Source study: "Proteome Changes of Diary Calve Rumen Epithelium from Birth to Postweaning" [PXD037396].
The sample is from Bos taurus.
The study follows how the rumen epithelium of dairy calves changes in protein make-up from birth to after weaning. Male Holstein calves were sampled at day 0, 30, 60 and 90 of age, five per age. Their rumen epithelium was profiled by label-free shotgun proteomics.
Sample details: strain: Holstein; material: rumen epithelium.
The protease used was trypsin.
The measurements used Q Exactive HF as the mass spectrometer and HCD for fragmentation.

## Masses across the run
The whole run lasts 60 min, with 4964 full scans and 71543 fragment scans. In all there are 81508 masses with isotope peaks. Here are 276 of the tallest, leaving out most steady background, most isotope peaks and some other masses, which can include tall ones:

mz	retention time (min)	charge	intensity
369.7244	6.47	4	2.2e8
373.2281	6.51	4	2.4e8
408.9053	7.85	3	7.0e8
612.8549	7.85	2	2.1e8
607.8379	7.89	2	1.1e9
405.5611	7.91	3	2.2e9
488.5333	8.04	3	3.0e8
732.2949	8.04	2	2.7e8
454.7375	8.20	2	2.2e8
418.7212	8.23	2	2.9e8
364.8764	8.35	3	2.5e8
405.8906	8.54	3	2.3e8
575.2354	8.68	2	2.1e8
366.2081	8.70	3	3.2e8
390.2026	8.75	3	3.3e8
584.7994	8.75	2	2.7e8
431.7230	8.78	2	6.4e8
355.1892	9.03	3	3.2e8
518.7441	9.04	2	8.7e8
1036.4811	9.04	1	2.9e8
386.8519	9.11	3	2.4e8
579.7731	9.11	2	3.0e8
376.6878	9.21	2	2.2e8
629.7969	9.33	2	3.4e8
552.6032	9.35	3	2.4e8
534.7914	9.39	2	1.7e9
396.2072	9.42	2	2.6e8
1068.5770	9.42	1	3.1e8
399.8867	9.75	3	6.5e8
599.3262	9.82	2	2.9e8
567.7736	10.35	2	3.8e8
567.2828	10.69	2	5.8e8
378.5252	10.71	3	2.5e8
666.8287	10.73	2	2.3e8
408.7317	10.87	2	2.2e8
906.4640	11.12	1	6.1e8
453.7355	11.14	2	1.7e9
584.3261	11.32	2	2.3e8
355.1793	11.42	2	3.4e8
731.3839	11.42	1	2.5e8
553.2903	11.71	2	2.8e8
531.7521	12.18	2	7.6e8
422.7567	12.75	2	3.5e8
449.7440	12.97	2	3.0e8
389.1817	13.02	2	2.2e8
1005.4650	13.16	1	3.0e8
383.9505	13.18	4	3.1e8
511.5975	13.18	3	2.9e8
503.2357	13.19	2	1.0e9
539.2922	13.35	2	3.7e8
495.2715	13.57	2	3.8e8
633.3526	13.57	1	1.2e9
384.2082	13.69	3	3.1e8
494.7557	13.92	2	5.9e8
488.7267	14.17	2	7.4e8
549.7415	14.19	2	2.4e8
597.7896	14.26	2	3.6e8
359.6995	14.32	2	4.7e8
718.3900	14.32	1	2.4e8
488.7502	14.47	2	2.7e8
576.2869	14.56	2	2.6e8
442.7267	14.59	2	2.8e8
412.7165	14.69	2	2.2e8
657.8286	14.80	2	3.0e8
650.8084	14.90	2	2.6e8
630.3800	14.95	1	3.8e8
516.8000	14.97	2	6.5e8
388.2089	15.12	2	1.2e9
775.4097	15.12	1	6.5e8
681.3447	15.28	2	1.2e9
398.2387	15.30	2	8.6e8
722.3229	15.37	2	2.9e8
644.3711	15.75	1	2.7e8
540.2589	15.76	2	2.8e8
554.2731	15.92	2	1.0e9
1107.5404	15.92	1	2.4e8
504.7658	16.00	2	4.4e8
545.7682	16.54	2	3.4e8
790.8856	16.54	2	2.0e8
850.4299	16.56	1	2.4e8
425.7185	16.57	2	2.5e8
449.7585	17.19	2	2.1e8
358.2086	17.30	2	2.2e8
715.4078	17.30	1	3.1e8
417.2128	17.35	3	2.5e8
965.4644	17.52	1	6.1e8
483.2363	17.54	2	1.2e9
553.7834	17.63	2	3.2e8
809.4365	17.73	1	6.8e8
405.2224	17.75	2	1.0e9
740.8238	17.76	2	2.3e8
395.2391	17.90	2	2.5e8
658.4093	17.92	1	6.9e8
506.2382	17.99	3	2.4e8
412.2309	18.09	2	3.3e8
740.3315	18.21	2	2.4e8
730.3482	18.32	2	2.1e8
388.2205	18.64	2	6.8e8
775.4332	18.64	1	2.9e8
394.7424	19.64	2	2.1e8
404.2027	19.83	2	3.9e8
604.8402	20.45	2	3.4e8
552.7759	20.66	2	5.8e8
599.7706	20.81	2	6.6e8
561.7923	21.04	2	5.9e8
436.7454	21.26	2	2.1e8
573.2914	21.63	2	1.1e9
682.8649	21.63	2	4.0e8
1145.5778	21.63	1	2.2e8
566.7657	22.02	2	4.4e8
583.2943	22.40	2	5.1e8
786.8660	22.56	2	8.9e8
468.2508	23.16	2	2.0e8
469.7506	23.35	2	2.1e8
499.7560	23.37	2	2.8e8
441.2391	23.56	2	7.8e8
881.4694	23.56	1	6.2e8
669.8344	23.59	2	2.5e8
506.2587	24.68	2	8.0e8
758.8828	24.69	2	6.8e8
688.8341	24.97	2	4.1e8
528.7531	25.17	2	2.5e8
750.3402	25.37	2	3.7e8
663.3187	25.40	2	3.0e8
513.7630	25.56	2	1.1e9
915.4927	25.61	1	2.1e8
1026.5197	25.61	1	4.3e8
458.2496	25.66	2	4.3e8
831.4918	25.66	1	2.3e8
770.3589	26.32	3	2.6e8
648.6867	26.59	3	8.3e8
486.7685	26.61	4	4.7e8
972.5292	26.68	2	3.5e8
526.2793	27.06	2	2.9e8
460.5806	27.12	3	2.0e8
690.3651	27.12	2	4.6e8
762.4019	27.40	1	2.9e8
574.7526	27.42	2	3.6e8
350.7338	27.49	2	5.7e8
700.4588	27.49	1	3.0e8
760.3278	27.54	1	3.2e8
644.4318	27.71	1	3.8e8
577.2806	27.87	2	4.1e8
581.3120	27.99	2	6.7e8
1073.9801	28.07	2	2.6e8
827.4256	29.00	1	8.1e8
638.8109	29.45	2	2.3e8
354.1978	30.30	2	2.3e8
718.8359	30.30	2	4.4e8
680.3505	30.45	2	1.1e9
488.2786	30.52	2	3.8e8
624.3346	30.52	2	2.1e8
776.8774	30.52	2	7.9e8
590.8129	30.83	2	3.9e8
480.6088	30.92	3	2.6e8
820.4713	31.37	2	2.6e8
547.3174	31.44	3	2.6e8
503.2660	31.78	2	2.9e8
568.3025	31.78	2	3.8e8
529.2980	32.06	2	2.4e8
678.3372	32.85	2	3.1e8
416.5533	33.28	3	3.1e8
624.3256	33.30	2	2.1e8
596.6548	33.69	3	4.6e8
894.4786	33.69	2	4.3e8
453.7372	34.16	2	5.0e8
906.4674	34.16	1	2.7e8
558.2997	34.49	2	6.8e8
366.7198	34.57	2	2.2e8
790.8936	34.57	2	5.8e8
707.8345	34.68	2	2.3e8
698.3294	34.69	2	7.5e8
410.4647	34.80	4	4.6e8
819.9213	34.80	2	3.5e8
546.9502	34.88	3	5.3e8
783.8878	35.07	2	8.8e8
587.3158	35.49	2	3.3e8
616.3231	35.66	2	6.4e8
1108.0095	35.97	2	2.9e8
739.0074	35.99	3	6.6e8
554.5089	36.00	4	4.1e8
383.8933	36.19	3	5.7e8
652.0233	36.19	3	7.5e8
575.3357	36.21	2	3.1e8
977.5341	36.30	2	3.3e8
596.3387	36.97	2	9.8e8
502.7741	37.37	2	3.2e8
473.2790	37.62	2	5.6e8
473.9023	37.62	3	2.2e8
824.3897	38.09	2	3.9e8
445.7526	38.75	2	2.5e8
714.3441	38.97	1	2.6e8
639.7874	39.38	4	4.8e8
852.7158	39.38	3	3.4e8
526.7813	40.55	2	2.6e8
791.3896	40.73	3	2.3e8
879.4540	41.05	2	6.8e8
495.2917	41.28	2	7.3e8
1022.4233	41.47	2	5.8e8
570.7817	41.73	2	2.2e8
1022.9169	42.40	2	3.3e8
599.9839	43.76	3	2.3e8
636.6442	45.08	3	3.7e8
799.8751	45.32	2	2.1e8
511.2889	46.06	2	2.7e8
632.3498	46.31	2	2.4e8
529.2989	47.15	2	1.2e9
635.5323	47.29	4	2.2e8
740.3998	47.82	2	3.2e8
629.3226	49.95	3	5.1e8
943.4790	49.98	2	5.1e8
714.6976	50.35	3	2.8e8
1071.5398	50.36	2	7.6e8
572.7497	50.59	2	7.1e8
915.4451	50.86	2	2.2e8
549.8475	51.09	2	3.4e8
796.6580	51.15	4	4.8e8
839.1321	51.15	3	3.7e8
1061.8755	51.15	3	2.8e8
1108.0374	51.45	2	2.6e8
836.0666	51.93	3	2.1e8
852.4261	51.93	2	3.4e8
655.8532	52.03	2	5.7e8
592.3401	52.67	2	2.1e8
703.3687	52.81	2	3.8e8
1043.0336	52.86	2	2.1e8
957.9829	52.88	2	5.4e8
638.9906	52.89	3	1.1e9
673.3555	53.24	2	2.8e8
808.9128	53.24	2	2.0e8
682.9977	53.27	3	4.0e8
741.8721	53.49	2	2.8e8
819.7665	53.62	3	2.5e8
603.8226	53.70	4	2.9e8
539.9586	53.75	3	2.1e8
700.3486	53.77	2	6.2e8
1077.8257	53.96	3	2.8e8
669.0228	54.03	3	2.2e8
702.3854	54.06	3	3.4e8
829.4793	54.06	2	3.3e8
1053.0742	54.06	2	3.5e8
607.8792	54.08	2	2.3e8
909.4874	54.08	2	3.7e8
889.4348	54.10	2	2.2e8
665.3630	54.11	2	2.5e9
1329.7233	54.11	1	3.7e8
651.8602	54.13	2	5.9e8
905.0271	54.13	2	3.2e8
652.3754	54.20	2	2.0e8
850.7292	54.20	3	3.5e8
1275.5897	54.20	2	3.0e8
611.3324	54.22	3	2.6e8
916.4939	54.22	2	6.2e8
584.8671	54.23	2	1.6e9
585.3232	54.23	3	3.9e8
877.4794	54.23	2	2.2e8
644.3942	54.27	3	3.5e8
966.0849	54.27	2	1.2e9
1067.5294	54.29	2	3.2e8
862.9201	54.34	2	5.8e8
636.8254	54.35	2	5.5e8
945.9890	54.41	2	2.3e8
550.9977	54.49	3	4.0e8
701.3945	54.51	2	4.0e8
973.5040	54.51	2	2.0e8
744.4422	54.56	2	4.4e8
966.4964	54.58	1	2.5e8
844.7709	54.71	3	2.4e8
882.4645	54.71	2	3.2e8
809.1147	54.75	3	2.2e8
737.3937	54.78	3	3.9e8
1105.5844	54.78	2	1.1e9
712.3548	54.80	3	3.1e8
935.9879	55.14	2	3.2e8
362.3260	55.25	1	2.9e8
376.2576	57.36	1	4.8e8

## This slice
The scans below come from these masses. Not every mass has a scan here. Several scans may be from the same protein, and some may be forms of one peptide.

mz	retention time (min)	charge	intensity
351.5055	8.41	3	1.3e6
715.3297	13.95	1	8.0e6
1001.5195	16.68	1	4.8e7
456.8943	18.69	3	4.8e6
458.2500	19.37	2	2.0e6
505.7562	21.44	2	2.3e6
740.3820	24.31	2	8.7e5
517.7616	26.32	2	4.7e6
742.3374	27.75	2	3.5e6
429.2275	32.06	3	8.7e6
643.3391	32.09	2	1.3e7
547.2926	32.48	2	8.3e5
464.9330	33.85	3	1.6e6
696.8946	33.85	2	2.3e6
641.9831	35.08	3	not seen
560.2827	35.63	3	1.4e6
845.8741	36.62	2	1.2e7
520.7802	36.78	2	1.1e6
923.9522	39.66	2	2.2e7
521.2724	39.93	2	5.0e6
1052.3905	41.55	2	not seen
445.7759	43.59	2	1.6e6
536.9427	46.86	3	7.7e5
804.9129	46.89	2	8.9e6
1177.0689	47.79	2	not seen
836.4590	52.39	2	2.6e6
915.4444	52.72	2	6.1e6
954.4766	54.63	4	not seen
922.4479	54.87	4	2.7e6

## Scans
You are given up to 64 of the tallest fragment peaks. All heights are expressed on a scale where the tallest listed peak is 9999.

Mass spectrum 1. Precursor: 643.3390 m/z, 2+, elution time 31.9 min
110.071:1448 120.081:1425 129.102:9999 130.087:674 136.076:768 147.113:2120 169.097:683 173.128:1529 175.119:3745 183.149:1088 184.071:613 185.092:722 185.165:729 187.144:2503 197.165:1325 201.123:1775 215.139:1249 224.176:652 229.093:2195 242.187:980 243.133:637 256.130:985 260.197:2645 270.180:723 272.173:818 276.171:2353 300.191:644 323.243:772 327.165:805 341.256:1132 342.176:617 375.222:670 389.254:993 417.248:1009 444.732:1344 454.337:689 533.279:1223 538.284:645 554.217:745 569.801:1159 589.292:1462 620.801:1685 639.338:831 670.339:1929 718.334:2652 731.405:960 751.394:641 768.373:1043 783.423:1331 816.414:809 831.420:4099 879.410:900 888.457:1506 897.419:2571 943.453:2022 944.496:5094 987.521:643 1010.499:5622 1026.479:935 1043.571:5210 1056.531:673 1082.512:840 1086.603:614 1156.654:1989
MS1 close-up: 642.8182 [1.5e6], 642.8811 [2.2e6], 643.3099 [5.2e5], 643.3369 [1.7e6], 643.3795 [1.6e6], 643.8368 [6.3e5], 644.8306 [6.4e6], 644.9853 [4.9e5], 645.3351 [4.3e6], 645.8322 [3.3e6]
Proposed peptide: FKLEETYDLK (confidence 99%)
Protein: Serpin B10 (SERPINB10, A5PJK0)
Peak annotations: [(120.081, "imm. F"), (129.102, "y1-H2O"), (130.087, "y1-NH3"), (136.076, "imm. Y"), (147.113, "y1"), (242.187, "y2-H2O"), (260.197, "y2"), (276.171, "b2"), (375.222, "y3"), (389.254, "b3"), (538.284, "y4"), (569.801, "y9²⁺"), (639.338, "y5"), (768.373, "y6"), (879.410, "y7-H2O"), (897.419, "y7"), (1010.499, "y8"), (1026.479, "b8")]

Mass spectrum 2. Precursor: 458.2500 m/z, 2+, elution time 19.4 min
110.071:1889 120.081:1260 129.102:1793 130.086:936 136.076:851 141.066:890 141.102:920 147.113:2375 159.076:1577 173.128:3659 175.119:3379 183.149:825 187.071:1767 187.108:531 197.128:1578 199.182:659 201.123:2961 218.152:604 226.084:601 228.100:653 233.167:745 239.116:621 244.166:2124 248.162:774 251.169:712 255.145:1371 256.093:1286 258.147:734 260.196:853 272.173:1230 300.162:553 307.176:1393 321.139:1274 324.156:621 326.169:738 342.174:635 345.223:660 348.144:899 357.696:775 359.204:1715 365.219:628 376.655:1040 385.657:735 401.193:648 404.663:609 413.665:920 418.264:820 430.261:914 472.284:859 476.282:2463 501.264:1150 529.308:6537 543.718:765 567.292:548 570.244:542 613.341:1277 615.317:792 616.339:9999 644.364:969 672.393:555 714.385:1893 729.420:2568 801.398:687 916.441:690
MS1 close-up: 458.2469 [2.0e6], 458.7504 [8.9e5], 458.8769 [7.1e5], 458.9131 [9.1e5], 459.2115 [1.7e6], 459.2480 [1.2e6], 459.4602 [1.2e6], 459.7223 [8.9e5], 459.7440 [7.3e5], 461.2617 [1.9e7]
Proposed peptide: ADLSGISPR (confidence 99%)
Protein: Serpin family B member 12 (SERPINB12, E1BDF5)
Peak annotations: [(159.076, "a2"), (175.119, "y1"), (187.071, "b2"), (255.145, "y2-NH3"), (258.147, "int. LSG"), (272.173, "y2"), (300.162, "y6-NH3²⁺"), (342.174, "y3-NH3"), (359.204, "y3"), (365.219, "y7²⁺"), (472.284, "y4"), (529.308, "y5"), (616.339, "y6"), (729.420, "y7")]

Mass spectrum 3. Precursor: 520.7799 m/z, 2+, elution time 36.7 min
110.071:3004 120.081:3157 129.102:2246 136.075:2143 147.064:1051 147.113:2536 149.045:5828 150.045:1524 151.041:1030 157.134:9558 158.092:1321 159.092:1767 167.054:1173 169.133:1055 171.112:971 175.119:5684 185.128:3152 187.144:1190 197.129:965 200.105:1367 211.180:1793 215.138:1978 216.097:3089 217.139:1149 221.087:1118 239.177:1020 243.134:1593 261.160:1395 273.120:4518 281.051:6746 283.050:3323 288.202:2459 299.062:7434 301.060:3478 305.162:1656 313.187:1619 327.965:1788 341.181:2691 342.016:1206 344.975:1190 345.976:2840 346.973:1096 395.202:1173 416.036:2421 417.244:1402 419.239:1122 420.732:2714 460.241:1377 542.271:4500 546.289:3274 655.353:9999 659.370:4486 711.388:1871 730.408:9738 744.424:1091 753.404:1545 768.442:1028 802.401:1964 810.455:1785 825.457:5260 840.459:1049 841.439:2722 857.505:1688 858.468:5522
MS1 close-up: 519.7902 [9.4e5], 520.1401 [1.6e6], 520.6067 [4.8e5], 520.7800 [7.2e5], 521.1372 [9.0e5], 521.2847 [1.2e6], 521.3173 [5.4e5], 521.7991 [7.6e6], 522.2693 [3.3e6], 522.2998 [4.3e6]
Proposed peptide: TNGILFYGR (confidence 99%)
Protein: Serpin B10 (SERPINB10, A5PJK0)
Peak annotations: [(120.081, "imm. F"), (136.075, "imm. Y"), (158.092, "y1-NH3"), (175.119, "y1"), (216.097, "b2"), (273.120, "b3"), (395.202, "y3"), (542.271, "y4"), (655.353, "y5"), (768.442, "y6"), (825.457, "y7")]

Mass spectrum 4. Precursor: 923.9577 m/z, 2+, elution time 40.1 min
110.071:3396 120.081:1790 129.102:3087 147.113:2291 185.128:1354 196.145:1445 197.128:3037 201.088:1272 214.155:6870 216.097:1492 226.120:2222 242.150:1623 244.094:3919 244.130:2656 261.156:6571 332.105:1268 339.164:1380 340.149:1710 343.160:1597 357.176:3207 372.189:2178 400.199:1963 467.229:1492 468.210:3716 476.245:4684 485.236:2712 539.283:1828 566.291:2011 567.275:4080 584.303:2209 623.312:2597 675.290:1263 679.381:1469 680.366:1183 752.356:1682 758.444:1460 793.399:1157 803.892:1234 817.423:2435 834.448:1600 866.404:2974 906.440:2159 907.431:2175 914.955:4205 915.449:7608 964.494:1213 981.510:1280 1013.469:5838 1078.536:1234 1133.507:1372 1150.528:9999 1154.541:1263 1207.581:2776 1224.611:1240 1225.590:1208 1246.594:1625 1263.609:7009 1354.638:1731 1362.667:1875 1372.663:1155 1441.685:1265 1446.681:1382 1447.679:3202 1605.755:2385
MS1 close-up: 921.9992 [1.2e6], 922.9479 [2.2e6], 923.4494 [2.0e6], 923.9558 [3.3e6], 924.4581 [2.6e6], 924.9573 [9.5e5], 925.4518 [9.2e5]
Proposed peptide: QIDQVLHFNEFSQNK (confidence 99%)
Protein: Serpin family B member 12 (SERPINB12, E1BDF5)
Peak annotations: [(110.071, "imm. H"), (120.081, "imm. F"), (129.102, "y1-H2O"), (147.113, "y1"), (214.155, "a2"), (216.097, "int. SQ"), (242.150, "b2"), (244.094, "int. DQ"), (244.130, "y2-NH3"), (261.156, "y2"), (339.164, "b3-H2O"), (340.149, "b3-NH3"), (343.160, "int. DQV"), (357.176, "b3"), (372.189, "y3-NH3"), (467.229, "b4-H2O"), (468.210, "b4-NH3"), (476.245, "y4"), (485.236, "b4"), (539.283, "b9-H2O²⁺"), (566.291, "b5-H2O"), (567.275, "b5-NH3"), (584.303, "b5"), (623.312, "y5"), (679.381, "b6-H2O"), (680.366, "b6-NH3"), (752.356, "y6"), (817.423, "b7-NH3"), (834.448, "b7"), (866.404, "y7"), (914.955, "p-H2O²⁺"), (915.449, "p-NH3²⁺"), (964.494, "b8-NH3"), (981.510, "b8"), (1013.469, "y8"), (1078.536, "b9-NH3"), (1133.507, "y9-NH3"), (1150.528, "y9"), (1207.581, "b10-NH3"), (1224.611, "b10"), (1246.594, "y10-NH3"), (1263.609, "y10"), (1354.638, "b11-NH3"), (1362.667, "y11"), (1441.685, "b12-NH3"), (1605.755, "y13")]

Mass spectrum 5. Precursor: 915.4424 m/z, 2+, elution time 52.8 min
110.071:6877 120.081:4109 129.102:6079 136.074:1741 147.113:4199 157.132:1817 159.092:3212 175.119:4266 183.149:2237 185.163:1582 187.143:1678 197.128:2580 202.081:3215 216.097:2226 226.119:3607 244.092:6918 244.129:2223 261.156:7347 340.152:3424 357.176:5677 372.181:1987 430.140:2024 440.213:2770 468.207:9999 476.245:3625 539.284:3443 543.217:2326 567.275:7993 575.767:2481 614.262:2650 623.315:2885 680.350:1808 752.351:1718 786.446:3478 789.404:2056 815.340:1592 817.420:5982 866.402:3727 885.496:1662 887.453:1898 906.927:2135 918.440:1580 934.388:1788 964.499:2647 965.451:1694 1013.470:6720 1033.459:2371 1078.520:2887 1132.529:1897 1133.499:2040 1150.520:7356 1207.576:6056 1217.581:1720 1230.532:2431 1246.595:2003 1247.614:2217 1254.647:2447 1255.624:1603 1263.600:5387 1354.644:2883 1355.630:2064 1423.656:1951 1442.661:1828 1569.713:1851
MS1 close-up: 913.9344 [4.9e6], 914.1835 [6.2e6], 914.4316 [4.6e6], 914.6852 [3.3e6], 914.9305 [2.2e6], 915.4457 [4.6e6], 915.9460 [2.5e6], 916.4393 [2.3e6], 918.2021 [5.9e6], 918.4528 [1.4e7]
Relative to scan 4, this peptide measures about 17.03 Da lighter. Recurring here: scan 4's y2, y4, y5, y6, y7, y8, y9 and y10. Moved by the same mass: scan 4's b3 to 340.152, b4 to 468.207, b5 to 567.275, b7 to 817.420, b8 to 964.499.
Proposed peptide: (-17.03)-QIDQVLHFNEFSQNK (confidence 99%)
Protein: Serpin family B member 12 (SERPINB12, E1BDF5)
Peak annotations: [(110.071, "imm. H"), (120.081, "imm. F"), (129.102, "y1-H2O"), (147.113, "y1"), (197.128, "a2"), (216.097, "int. SQ"), (244.092, "int. DQ"), (244.129, "y2-NH3"), (261.156, "y2"), (340.152, "b3"), (357.176, "int. IDQ"), (372.181, "y3-NH3"), (440.213, "a4"), (468.207, "b4"), (476.245, "y4"), (539.284, "a5"), (567.275, "b5"), (575.767, "y9²⁺"), (623.315, "y5"), (680.350, "b6"), (752.351, "y6"), (817.420, "b7"), (866.402, "y7"), (906.927, "p-NH3²⁺"), (964.499, "b8"), (1013.470, "y8"), (1078.520, "b9"), (1132.529, "y9-H2O"), (1133.499, "y9-NH3"), (1150.520, "y9"), (1207.576, "b10"), (1246.595, "y10-NH3"), (1263.600, "y10"), (1354.644, "b11"), (1423.656, "b12-H2O"), (1569.713, "b13")]

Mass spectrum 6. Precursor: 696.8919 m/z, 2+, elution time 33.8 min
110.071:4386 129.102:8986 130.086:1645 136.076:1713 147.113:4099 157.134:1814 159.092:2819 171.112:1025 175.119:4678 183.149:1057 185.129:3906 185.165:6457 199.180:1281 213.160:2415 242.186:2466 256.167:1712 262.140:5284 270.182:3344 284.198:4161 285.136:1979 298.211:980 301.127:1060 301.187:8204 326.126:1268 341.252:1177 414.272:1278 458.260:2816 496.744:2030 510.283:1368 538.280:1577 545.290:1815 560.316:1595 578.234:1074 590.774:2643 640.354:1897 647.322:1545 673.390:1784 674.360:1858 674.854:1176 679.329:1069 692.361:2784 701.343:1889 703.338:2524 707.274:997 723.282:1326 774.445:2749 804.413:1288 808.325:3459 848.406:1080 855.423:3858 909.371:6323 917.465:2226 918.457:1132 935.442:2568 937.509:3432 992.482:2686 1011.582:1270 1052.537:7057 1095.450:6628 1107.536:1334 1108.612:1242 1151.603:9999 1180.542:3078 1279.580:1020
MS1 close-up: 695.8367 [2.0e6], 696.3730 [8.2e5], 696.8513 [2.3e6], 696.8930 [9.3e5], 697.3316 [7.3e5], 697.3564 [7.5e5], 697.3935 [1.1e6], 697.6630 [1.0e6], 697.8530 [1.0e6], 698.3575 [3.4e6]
Proposed peptide: IKVDYTLSIANR (confidence 99%)
Protein: Serpin family B member 12 (SERPINB12, E1BDF5)
Peak annotations: [(136.076, "imm. Y"), (175.119, "y1"), (242.186, "b2"), (341.252, "b3"), (560.316, "y5"), (640.354, "y11²⁺"), (774.445, "y7"), (937.509, "y8"), (1052.537, "y9"), (1151.603, "y10")]

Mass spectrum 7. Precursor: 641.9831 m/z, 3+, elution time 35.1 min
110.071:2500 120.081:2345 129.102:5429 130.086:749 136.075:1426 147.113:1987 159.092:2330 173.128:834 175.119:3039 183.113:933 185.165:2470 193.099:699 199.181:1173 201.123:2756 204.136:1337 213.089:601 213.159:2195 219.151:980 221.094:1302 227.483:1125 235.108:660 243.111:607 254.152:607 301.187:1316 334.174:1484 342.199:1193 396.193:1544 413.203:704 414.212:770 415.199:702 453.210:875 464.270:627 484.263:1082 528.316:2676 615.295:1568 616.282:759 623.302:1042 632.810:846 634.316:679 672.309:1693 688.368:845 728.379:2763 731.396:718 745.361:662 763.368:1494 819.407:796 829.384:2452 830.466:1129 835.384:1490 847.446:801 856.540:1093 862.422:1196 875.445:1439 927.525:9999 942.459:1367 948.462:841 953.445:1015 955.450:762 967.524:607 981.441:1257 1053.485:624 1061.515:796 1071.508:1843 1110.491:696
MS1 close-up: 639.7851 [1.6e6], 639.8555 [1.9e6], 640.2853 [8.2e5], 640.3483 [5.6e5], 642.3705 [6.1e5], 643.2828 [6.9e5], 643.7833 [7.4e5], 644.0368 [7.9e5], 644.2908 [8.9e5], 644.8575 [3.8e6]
Proposed peptide: SRQEINFWVESQSQGK picked at isotope +1 (confidence 90%)
Protein: Serpin family B member 12 (SERPINB12, E1BDF5)
Peak annotations: [(120.081, "imm. F"), (129.102, "y1-H2O"), (130.086, "y1-NH3"), (147.113, "y1"), (159.092, "imm. W"), (204.136, "y2"), (634.316, "y6"), (728.379, "b6"), (745.361, "y7-H2O"), (763.368, "y7"), (847.446, "a7"), (862.422, "y8"), (875.445, "b7"), (1061.515, "b8")]

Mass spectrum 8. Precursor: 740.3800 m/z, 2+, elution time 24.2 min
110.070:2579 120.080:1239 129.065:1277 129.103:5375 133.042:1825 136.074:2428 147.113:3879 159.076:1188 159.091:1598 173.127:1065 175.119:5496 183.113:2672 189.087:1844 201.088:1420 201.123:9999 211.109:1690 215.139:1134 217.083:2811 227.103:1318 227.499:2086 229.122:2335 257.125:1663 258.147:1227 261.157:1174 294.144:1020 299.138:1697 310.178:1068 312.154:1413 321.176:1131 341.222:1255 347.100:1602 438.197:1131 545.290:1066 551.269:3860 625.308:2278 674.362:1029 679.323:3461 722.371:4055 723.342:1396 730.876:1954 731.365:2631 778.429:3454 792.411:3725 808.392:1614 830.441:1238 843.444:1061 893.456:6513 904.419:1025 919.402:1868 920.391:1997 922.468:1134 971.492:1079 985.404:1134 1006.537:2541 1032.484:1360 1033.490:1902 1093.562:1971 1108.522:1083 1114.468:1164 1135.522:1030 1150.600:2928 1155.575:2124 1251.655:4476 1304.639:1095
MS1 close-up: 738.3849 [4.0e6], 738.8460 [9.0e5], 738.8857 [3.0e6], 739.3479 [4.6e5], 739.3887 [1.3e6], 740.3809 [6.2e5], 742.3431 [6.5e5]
Proposed peptide: EVTGSLTLQTESSK (confidence 99%)
Protein: Serpin family B member 12 (SERPINB12, E1BDF5)
Peak annotations: [(129.103, "y1-H2O"), (147.113, "y1"), (201.123, "a2"), (211.109, "b2-H2O"), (229.122, "b2"), (258.147, "int. VTG"), (312.154, "b3-H2O"), (321.176, "y3"), (551.269, "y5"), (679.323, "y6"), (731.365, "p-H2O²⁺"), (792.411, "y7"), (893.456, "y8"), (1006.537, "y9"), (1093.562, "y10"), (1150.600, "y11"), (1251.655, "y12")]

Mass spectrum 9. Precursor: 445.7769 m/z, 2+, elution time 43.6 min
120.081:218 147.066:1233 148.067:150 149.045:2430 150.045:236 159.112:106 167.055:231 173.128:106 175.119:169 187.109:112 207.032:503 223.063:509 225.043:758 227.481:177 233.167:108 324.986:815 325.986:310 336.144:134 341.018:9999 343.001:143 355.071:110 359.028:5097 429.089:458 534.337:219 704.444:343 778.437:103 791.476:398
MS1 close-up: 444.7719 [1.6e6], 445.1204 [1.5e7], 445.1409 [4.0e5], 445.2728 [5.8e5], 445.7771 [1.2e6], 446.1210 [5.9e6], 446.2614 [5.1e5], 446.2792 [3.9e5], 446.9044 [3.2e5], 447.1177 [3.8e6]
Proposed peptide: VSGLVLFR (confidence 90%)
Protein: Superoxide dismutase [Cu-Zn] (SOD3, A0AAA9TFG3)
Peak annotations: [(120.081, "imm. F"), (159.112, "a2"), (175.119, "y1"), (187.109, "b2"), (534.337, "y4"), (704.444, "y6"), (791.476, "y7")]

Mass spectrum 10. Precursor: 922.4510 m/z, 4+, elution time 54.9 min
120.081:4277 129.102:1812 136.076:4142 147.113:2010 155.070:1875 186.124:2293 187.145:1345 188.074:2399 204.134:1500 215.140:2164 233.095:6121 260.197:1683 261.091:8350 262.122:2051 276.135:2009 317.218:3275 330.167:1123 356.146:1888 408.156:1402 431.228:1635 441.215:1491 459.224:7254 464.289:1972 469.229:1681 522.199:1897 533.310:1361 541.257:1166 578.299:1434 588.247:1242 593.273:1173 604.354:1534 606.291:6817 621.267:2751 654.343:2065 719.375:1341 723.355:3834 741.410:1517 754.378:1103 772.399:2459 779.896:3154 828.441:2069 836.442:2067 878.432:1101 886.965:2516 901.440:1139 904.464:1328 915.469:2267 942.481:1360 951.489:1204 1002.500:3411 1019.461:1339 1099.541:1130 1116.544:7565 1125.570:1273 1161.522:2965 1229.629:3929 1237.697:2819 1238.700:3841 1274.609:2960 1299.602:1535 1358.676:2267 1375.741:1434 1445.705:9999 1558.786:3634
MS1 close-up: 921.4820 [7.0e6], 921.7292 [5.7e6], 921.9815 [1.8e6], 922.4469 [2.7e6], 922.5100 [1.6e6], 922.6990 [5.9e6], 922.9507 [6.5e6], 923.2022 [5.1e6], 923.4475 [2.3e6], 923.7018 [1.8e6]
Proposed peptide: MEFNVGKPEEIYSDFQTLISEINSSSHAC(+57.02)ILK (confidence 99%)
Protein: Serpin B10 (SERPINB10, A5PJK0)
Peak annotations: [(120.081, "imm. F"), (129.102, "y1-H2O"), (136.076, "imm. Y"), (147.113, "y1"), (186.124, "int. GK"), (187.145, "y3²⁺"), (215.140, "int. TL"), (233.095, "a2"), (260.197, "y2"), (261.091, "b2"), (276.135, "int. FQ"), (330.167, "int. ISE"), (356.146, "int. PEE"), (408.156, "b3"), (469.229, "int. PEEI"), (522.199, "b4"), (533.310, "y4"), (593.273, "a5"), (604.354, "y5"), (621.267, "b5"), (723.355, "y13²⁺"), (741.410, "y6"), (779.896, "y14²⁺"), (828.441, "y7"), (836.442, "y15²⁺"), (886.965, "y16²⁺"), (915.469, "y8"), (942.481, "y17-NH3²⁺"), (1002.500, "y9"), (1116.544, "y10"), (1125.570, "y20²⁺"), (1161.522, "b10"), (1229.629, "y11"), (1274.609, "b11"), (1358.676, "y12"), (1445.705, "y13"), (1558.786, "y14")]

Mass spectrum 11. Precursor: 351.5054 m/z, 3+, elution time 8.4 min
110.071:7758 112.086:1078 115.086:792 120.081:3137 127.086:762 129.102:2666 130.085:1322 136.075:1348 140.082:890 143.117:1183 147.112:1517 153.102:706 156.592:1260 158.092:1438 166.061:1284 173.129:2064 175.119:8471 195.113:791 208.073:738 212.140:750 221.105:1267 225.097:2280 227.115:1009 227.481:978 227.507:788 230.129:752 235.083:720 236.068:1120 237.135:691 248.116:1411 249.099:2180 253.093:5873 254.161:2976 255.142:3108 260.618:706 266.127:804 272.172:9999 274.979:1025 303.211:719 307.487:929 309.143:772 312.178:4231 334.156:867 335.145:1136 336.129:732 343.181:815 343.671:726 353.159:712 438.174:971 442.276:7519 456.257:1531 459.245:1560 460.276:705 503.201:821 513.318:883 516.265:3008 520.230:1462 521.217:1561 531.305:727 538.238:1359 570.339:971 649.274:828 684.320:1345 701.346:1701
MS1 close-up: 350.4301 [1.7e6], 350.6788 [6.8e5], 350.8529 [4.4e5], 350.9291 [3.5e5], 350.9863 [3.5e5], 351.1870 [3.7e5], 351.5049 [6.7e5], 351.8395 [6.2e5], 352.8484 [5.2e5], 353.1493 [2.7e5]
Proposed peptide: DHVGQGFHR (confidence 99%)
Protein: Spermatogenesis-associated protein 20 (SPATA20, A4FV36)
Peak annotations: [(110.071, "imm. H"), (112.086, "imm. R-NH3"), (120.081, "imm. F"), (156.592, "y2²⁺"), (158.092, "y1-NH3"), (175.119, "y1"), (225.097, "a2"), (230.129, "y3²⁺"), (235.083, "b2-H2O"), (253.093, "b2"), (312.178, "y2"), (459.245, "y3"), (516.265, "y4"), (684.320, "y6-NH3"), (701.346, "y6")]

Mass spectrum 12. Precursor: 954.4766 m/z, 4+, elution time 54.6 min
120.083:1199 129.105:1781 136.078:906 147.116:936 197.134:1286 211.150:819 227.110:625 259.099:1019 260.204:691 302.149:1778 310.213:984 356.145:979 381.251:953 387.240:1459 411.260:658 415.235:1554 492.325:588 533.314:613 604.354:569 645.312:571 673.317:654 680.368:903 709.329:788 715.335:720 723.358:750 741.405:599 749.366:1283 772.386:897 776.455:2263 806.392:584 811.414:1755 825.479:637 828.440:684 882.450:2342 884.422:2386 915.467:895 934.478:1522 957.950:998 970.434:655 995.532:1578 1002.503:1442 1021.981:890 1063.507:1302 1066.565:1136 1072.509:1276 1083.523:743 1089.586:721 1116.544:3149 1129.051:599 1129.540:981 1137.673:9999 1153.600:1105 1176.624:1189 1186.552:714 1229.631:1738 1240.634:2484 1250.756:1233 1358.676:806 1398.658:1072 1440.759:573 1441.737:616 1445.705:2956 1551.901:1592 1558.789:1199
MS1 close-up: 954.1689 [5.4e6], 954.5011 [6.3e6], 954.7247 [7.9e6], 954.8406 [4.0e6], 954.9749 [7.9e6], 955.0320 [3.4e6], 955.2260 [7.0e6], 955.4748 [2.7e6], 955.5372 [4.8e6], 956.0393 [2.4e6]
Compared with scan 10, this peptide measures about 128.10 Da heavier. Recurring here: scan 10's y8, y9, y10, y11, y12, y13, y13²⁺ and y14. Shifted by that mass: scan 10's b5 to 749.366 (b6 here).
Proposed peptide: KMEFNVGKPEEIYSDFQTLISEINSSSHAC(+57.02)ILK (confidence 99%)
Protein: Serpin B10 (SERPINB10, A5PJK0)
Peak annotations: [(120.083, "imm. F"), (136.078, "imm. Y"), (356.145, "int. PEE"), (533.314, "y4"), (604.354, "y5"), (645.312, "b11²⁺"), (715.335, "b18³⁺"), (723.358, "y13²⁺"), (741.405, "y6"), (749.366, "b6"), (806.392, "b7"), (811.414, "y7-NH3"), (828.440, "y7"), (884.422, "b15²⁺"), (915.467, "y8"), (934.478, "b8"), (957.950, "b16²⁺"), (1002.503, "y9"), (1021.981, "b17²⁺"), (1063.507, "b18-H2O²⁺"), (1072.509, "b18²⁺"), (1116.544, "y10"), (1129.051, "b19²⁺"), (1229.631, "y11"), (1358.676, "y12"), (1398.658, "b24-NH3²⁺"), (1445.705, "y13"), (1558.789, "y14")]
Likely also present: EEVPGFIPGLAILQVGNR/2 at m/z 955.03, with b7 772.386, y11 1137.673, y12 1250.756, y15 1551.901

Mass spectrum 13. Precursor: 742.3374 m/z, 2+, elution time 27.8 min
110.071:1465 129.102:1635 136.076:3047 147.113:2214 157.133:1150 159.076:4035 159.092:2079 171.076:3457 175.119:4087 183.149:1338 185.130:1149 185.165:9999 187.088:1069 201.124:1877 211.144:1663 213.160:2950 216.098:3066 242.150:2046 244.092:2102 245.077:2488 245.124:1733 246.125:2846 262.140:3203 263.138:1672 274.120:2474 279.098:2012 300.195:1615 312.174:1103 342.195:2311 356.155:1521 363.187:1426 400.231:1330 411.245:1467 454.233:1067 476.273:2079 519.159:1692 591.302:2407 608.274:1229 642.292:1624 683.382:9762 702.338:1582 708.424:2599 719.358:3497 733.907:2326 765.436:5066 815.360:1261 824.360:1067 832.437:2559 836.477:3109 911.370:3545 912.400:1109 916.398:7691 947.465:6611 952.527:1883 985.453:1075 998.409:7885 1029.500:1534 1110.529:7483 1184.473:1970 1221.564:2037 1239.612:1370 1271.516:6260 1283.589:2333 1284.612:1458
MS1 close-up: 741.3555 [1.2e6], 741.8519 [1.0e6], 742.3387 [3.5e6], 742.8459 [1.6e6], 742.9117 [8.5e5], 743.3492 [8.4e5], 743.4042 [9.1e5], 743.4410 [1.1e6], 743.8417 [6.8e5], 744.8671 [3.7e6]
Proposed peptide: LVSWSSSENMSEK (confidence 99%)
Protein: Serpin family B member 12 (SERPINB12, E1BDF5)
Peak annotations: [(129.102, "y1-H2O"), (147.113, "y1"), (159.092, "imm. W"), (185.165, "a2"), (213.160, "b2"), (300.195, "b3"), (363.187, "y3"), (608.274, "y5"), (824.360, "y7"), (911.370, "y8"), (998.409, "y9"), (1184.473, "y10"), (1271.516, "y11")]

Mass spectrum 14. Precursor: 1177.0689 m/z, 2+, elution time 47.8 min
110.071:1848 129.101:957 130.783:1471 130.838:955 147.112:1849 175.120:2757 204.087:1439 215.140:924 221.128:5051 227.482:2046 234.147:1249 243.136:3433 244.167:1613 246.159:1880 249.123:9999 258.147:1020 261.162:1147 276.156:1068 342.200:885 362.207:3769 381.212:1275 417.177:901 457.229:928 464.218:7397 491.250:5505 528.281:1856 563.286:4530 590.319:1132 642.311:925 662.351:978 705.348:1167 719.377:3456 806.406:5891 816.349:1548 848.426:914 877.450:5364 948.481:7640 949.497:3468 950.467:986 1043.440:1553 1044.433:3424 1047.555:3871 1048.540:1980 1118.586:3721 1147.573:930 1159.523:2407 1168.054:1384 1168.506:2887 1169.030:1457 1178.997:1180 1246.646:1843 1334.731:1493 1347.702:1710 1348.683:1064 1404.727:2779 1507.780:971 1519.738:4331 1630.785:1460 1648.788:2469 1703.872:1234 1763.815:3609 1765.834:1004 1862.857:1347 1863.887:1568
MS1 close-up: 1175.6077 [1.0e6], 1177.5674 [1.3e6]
Proposed peptide: TFLEVDEN(+0.98)GTQAVAASGVVGMEK (confidence 99%)
Protein: Serpin family B member 12 (SERPINB12, E1BDF5)
Peak annotations: [(129.101, "y1-H2O"), (147.112, "y1"), (215.140, "int. LE-CO"), (221.128, "a2"), (243.136, "int. LE"), (249.123, "b2"), (258.147, "y2-H2O"), (261.162, "int. FL"), (276.156, "y2"), (342.200, "int. LEV"), (362.207, "b3"), (417.177, "int. VGME"), (457.229, "int. LEVD"), (464.218, "y4"), (491.250, "b4"), (563.286, "y5"), (590.319, "b5"), (662.351, "y6"), (705.348, "b6"), (719.377, "y7"), (806.406, "y8"), (877.450, "y9"), (948.481, "y10"), (1047.555, "y11"), (1118.586, "y12"), (1168.054, "p-H2O²⁺"), (1246.646, "y13"), (1347.702, "y14"), (1404.727, "y15"), (1519.738, "y16"), (1630.785, "y17-H2O"), (1648.788, "y17"), (1763.815, "y18")]

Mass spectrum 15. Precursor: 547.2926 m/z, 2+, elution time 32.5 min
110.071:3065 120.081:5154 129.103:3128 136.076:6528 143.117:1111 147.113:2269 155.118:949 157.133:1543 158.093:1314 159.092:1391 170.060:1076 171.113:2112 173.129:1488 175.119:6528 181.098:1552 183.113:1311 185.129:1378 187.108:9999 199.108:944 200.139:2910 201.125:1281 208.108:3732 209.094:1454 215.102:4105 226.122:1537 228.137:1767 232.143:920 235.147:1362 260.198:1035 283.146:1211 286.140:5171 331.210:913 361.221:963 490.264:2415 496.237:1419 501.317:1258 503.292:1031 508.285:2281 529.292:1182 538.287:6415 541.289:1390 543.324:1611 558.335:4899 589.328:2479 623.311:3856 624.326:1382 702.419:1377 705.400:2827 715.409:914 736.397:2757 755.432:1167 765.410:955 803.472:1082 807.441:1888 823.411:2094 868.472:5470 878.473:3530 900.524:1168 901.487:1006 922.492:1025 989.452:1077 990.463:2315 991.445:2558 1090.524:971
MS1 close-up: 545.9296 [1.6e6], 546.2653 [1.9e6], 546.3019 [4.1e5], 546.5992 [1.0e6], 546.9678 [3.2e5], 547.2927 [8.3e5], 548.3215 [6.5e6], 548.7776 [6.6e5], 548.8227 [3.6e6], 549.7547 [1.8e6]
Proposed peptide: QPYFGAVVGR (confidence 99%)
Protein: Galactose mutarotase (GALM, Q5EA79)
Peak annotations: [(120.081, "imm. F"), (136.076, "imm. Y"), (158.093, "y1-NH3"), (175.119, "y1"), (208.108, "b2-H2O"), (209.094, "b2-NH3"), (226.122, "b2"), (228.137, "int. GAV"), (232.143, "y2"), (331.210, "y3"), (501.317, "y5"), (538.287, "p-H2O²⁺"), (558.335, "y6"), (705.400, "y7"), (868.472, "y8")]

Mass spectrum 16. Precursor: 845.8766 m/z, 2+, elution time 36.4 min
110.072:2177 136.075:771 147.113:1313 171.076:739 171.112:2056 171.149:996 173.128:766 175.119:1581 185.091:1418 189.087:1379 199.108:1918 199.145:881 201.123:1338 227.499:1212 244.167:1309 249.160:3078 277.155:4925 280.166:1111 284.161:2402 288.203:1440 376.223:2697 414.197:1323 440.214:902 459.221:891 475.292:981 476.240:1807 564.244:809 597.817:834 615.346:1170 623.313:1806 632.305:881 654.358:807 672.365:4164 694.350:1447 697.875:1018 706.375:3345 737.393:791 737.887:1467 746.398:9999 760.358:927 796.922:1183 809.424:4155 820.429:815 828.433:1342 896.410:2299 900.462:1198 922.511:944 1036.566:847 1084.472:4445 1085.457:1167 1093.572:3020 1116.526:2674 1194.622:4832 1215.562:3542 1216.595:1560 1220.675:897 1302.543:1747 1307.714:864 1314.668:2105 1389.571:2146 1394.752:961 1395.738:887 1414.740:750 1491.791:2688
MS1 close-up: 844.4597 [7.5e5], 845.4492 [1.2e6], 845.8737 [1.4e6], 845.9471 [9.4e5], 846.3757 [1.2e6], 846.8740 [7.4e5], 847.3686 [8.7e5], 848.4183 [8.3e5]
Proposed peptide: STLSSMGMSDAFNQSK (confidence 99%)
Protein: Serpin B10 (SERPINB10, A5PJK0)
Peak annotations: [(147.113, "y1"), (171.076, "b2-H2O"), (189.087, "b2"), (284.161, "b3-H2O"), (459.221, "y4-NH3"), (476.240, "b5"), (623.313, "y5"), (694.350, "y6"), (896.410, "y8"), (1084.472, "y10"), (1302.543, "y12"), (1389.571, "y13")]

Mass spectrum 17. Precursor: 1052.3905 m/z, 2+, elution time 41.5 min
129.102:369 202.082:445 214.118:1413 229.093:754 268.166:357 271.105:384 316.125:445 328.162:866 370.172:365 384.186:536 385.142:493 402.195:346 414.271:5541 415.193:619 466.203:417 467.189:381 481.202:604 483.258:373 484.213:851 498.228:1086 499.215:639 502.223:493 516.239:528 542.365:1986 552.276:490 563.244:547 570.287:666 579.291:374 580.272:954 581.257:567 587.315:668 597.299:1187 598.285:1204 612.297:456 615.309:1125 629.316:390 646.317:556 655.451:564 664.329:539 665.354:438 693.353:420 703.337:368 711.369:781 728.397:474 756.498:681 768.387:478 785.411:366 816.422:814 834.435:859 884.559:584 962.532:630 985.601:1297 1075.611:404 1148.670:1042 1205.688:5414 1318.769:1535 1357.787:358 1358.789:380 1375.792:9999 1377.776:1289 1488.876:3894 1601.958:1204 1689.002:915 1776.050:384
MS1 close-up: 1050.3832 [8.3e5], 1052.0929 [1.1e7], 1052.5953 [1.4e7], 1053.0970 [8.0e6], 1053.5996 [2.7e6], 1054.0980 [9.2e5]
Proposed peptide: not identified

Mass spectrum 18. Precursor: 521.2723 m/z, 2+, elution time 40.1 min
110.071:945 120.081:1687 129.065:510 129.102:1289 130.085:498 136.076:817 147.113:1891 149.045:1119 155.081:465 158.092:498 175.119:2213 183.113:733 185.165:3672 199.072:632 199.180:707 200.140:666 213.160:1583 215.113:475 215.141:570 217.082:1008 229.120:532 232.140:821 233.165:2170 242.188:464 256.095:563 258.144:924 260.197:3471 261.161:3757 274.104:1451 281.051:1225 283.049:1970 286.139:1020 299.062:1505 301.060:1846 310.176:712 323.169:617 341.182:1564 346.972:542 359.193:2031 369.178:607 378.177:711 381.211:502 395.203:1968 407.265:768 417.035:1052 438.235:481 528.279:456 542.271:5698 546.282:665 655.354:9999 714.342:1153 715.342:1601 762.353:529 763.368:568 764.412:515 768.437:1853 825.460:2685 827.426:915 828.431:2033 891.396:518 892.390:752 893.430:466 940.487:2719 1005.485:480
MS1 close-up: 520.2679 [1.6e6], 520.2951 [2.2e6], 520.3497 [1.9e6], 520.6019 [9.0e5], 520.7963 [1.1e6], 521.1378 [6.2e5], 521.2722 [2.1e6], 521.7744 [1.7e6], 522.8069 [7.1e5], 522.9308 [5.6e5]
Compared with scan 3, the neutral mass is about 0.98 Da heavier. The peaks in common include that scan's y1, y3, y4, y5, y6 and y7. Shifted by that mass: scan 3's b2 to 217.082, b3 to 274.104.
Proposed peptide: TN(+0.98)GILFYGR (confidence 99%)
Protein: Serpin B10 (SERPINB10, A5PJK0)
Peak annotations: [(120.081, "imm. F"), (136.076, "imm. Y"), (158.092, "y1-NH3"), (175.119, "y1"), (199.072, "b2-H2O"), (215.113, "y2-NH3"), (217.082, "b2"), (232.140, "y2"), (233.165, "int. LF-CO"), (256.095, "b3-H2O"), (261.161, "int. LF"), (274.104, "b3"), (286.139, "int. N(+0.98)GI"), (369.178, "b4-H2O"), (378.177, "y3-NH3"), (395.203, "y3"), (542.271, "y4"), (655.354, "y5"), (768.437, "y6"), (825.460, "y7"), (940.487, "y8")]

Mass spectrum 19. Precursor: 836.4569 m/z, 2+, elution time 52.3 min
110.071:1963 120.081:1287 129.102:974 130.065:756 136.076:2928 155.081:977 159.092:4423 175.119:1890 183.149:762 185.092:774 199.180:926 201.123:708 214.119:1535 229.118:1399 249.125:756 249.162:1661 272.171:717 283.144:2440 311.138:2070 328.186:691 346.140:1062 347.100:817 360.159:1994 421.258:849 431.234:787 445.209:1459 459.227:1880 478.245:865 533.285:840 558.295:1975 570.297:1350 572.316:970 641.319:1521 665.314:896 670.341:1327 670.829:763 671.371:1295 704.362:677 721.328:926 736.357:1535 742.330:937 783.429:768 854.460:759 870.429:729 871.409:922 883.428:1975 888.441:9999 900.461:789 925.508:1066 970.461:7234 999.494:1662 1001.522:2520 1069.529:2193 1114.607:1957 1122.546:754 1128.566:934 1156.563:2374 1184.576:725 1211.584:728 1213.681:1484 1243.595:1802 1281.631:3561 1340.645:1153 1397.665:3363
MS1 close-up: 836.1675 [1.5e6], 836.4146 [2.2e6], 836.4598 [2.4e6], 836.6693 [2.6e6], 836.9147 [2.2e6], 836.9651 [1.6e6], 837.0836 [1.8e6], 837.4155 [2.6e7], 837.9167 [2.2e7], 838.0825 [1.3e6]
Proposed peptide: LDMVVLLPSGSADNLK (confidence 90%)
Protein: Serpin family B member 12 (SERPINB12, E1BDF5)
Peak annotations: [(129.102, "y1-H2O"), (201.123, "a2"), (229.118, "b2"), (346.140, "int. DMV"), (360.159, "b3"), (431.234, "a4"), (445.209, "int. DMVV"), (459.227, "b4"), (558.295, "b5"), (704.362, "y7"), (870.429, "y9-H2O"), (871.409, "y9-NH3"), (888.441, "y9"), (1001.522, "y10"), (1114.607, "y11"), (1213.681, "y12")]
Likely also present: LYGPSSVSFAEDFVR/2 at m/z 837.41, with y1 175.119, y3 421.258, y6 736.357, y7 883.428, y8 970.461, y9 1069.529, y10 1156.563, y11 1243.595, y12 1340.645, y13 1397.665

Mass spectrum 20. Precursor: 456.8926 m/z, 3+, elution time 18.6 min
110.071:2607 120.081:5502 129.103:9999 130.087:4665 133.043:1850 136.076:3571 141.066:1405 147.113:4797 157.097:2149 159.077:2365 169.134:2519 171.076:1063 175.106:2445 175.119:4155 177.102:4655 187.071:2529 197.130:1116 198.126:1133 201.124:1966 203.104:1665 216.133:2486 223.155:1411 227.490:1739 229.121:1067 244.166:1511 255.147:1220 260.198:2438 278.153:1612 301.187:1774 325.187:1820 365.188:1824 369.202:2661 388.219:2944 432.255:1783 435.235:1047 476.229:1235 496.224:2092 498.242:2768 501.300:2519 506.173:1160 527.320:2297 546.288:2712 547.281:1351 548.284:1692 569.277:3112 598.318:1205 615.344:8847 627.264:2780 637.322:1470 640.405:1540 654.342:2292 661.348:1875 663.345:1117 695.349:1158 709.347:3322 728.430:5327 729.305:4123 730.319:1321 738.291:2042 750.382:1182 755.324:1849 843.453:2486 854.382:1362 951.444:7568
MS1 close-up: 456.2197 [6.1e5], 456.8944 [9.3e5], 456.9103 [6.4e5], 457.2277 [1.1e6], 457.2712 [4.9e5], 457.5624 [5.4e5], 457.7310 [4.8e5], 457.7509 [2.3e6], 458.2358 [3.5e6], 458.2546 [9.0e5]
Proposed peptide: TTSKPVQMMSMK (confidence 99%)
Protein: Serpin B10 (SERPINB10, A5PJK0)
Peak annotations: [(129.103, "y1-H2O"), (130.087, "y1-NH3"), (147.113, "y1"), (175.106, "a2"), (203.104, "b2"), (278.153, "y2"), (325.187, "int. PVQ"), (365.188, "y3"), (476.229, "y8²⁺"), (496.224, "y4"), (627.264, "y5"), (738.291, "y6-NH3"), (755.324, "y6"), (854.382, "y7"), (951.444, "y8")]
Likely also present: ADINISGPK/2 at m/z 457.75, with b2 187.071, y2 244.166, y3 301.187, y4 388.219, y5 501.300, y6 615.344, y7 728.430, y8 843.453

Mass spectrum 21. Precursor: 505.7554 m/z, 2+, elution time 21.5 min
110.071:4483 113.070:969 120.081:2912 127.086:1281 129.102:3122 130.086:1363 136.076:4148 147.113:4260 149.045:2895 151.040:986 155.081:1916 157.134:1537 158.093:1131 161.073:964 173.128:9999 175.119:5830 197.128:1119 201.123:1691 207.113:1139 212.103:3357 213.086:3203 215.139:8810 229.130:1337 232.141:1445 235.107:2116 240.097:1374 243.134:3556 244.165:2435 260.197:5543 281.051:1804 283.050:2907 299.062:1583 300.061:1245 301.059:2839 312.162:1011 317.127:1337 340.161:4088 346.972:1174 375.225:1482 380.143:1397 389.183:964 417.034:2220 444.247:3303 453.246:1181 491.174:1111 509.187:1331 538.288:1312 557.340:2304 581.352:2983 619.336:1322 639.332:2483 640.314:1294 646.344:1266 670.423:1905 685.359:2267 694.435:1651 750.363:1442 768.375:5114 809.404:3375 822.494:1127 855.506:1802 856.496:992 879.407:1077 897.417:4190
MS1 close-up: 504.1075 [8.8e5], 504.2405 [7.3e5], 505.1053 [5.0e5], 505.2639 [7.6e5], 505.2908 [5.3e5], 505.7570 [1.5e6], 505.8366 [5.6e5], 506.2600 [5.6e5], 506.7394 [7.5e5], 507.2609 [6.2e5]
Against scan 1, the neutral mass is about 275.17 Da lighter. Shared peaks include scan 1's y1, y2, y3, y4, y5, y6 and y7.
Proposed peptide: LEETYDLK (confidence 99%)
Protein: Serpin B10 (SERPINB10, A5PJK0)
Peak annotations: [(129.102, "y1-H2O"), (130.086, "y1-NH3"), (136.076, "imm. Y"), (147.113, "y1"), (215.139, "a2"), (243.134, "b2"), (260.197, "y2"), (375.225, "y3"), (380.143, "int. TYD"), (509.187, "int. ETYD"), (538.288, "y4"), (639.332, "y5"), (750.363, "y6-H2O"), (768.375, "y6"), (879.407, "y7-H2O"), (897.417, "y7")]

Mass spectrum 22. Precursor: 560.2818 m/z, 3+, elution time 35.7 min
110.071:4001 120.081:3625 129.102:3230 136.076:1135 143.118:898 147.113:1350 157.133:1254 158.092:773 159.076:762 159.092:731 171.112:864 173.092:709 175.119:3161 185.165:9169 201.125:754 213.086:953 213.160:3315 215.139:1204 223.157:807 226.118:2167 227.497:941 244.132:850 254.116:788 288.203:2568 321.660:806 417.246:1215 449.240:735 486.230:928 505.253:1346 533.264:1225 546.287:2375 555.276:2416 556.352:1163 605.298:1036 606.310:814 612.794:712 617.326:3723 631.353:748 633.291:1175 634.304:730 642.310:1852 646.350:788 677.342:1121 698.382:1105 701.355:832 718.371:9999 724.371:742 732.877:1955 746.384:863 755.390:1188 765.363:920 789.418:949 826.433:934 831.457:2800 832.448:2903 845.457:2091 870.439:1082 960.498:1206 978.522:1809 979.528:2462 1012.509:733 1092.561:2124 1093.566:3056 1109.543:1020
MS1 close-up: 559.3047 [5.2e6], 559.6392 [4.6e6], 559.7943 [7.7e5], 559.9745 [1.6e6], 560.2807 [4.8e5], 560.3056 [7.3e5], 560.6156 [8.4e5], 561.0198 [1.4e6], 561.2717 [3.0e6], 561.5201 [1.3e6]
Proposed peptide: QAAAIDPDAALHAVC(+57.02)R (confidence 99%)
Protein: Superoxide dismutase [Cu-Zn] (SOD3, A0AAA9TFG3)
Peak annotations: [(110.071, "imm. H"), (158.092, "y1-NH3"), (175.119, "y1"), (254.116, "b3-NH3"), (321.660, "y5²⁺"), (449.240, "y8²⁺"), (505.253, "y4"), (555.276, "y10²⁺"), (612.794, "y11²⁺"), (642.310, "y5"), (755.390, "y6"), (826.433, "y7"), (1012.509, "y9"), (1109.543, "y10")]

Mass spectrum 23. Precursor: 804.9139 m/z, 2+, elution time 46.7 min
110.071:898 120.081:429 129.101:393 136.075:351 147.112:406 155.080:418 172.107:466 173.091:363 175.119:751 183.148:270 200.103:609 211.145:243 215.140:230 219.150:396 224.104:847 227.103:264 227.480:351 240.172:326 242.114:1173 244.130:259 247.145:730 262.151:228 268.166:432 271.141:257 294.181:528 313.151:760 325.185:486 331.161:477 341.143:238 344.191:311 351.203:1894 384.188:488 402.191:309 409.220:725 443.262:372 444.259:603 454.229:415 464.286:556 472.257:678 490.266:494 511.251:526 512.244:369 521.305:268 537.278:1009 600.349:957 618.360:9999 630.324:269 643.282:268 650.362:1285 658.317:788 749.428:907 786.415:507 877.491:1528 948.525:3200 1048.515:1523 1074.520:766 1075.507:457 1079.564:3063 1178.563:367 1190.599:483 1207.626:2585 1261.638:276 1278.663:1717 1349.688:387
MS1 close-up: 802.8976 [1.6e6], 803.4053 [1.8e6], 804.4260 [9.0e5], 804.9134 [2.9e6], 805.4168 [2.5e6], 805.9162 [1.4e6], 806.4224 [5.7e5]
Proposed peptide: GTTAAQMAQVLQFSR (confidence 99%)
Protein: Serpin B10 (SERPINB10, A5PJK0)
Peak annotations: [(120.081, "imm. F"), (155.080, "int. TA-H2O"), (172.107, "int. AQ-CO"), (173.091, "int. TA"), (175.119, "y1"), (200.103, "int. AQ"), (242.114, "b3-H2O"), (244.130, "int. TAA"), (262.151, "y2"), (271.141, "int. AAQ"), (313.151, "b4-H2O"), (331.161, "b4"), (384.188, "b5-H2O"), (409.220, "y3"), (512.244, "b6-H2O"), (537.278, "y4"), (643.282, "b7-H2O"), (650.362, "y5"), (749.428, "y6"), (877.491, "y7"), (948.525, "y8"), (1079.564, "y9"), (1190.599, "y10-NH3"), (1207.626, "y10"), (1261.638, "y11-NH3"), (1278.663, "y11"), (1349.688, "y12")]

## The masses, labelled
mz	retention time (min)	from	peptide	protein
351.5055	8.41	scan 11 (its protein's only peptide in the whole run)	DHVGQGFHR	SPATA20 (rests on one peptide)
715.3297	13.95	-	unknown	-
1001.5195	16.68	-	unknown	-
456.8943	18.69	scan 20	TTSKPVQMMSMK	SERPINB10
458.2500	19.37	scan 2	ADLSGISPR	SERPINB12
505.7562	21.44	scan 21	LEETYDLK	SERPINB10
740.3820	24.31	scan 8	EVTGSLTLQTESSK	SERPINB12
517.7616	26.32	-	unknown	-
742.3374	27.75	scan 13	LVSWSSSENMSEK	SERPINB12
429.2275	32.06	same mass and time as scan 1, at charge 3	FKLEETYDLK	SERPINB10
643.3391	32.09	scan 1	FKLEETYDLK	SERPINB10
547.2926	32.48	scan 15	QPYFGAVVGR	GALM
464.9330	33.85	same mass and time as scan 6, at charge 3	IKVDYTLSIANR	SERPINB12
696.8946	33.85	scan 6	IKVDYTLSIANR	SERPINB12
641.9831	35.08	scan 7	SRQEINFWVESQSQGK picked at isotope +1	SERPINB12
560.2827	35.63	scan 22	QAAAIDPDAALHAVC(+57.02)R	SOD3
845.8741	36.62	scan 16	STLSSMGMSDAFNQSK	SERPINB10
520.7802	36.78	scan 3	TNGILFYGR	SERPINB10
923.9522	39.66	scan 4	QIDQVLHFNEFSQNK	SERPINB12
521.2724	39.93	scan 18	TN(+0.98)GILFYGR	SERPINB10
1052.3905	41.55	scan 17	unknown	-
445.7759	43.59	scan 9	VSGLVLFR	SOD3
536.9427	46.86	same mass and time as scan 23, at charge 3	GTTAAQMAQVLQFSR	SERPINB10
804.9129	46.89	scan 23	GTTAAQMAQVLQFSR	SERPINB10
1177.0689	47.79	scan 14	TFLEVDEN(+0.98)GTQAVAASGVVGMEK	SERPINB12
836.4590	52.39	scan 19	LDMVVLLPSGSADNLK	SERPINB12
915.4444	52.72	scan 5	(-17.03)-QIDQVLHFNEFSQNK	SERPINB12
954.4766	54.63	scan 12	KMEFNVGKPEEIYSDFQTLISEINSSSHAC(+57.02)ILK	SERPINB10
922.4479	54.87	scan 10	MEFNVGKPEEIYSDFQTLISEINSSSHAC(+57.02)ILK	SERPINB10

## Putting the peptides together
- Scans 1, 3, 10, 12, 16, 18, 20, 21 and 23: 8 peptides of Serpin B10 (SERPINB10, A5PJK0). These scans cover residues 48-62, 77-109, 212-223, 294-319 and 385-393 of its 397 residues.
- Scans 2, 4, 5, 6, 7, 8, 13, 14 and 19: 8 peptides of Serpin family B member 12 (SERPINB12, E1BDF5). These scans cover residues 53-67, 93-106, 126-137, 174-189, 272-287, 301-313, 348-356 and 368-390 of its 425 residues.
- Scans 9 and 22: 2 peptides of Superoxide dismutase [Cu-Zn] (SOD3, A0AAA9TFG3). These scans cover residues 108-123 and 137-144 of its 299 residues.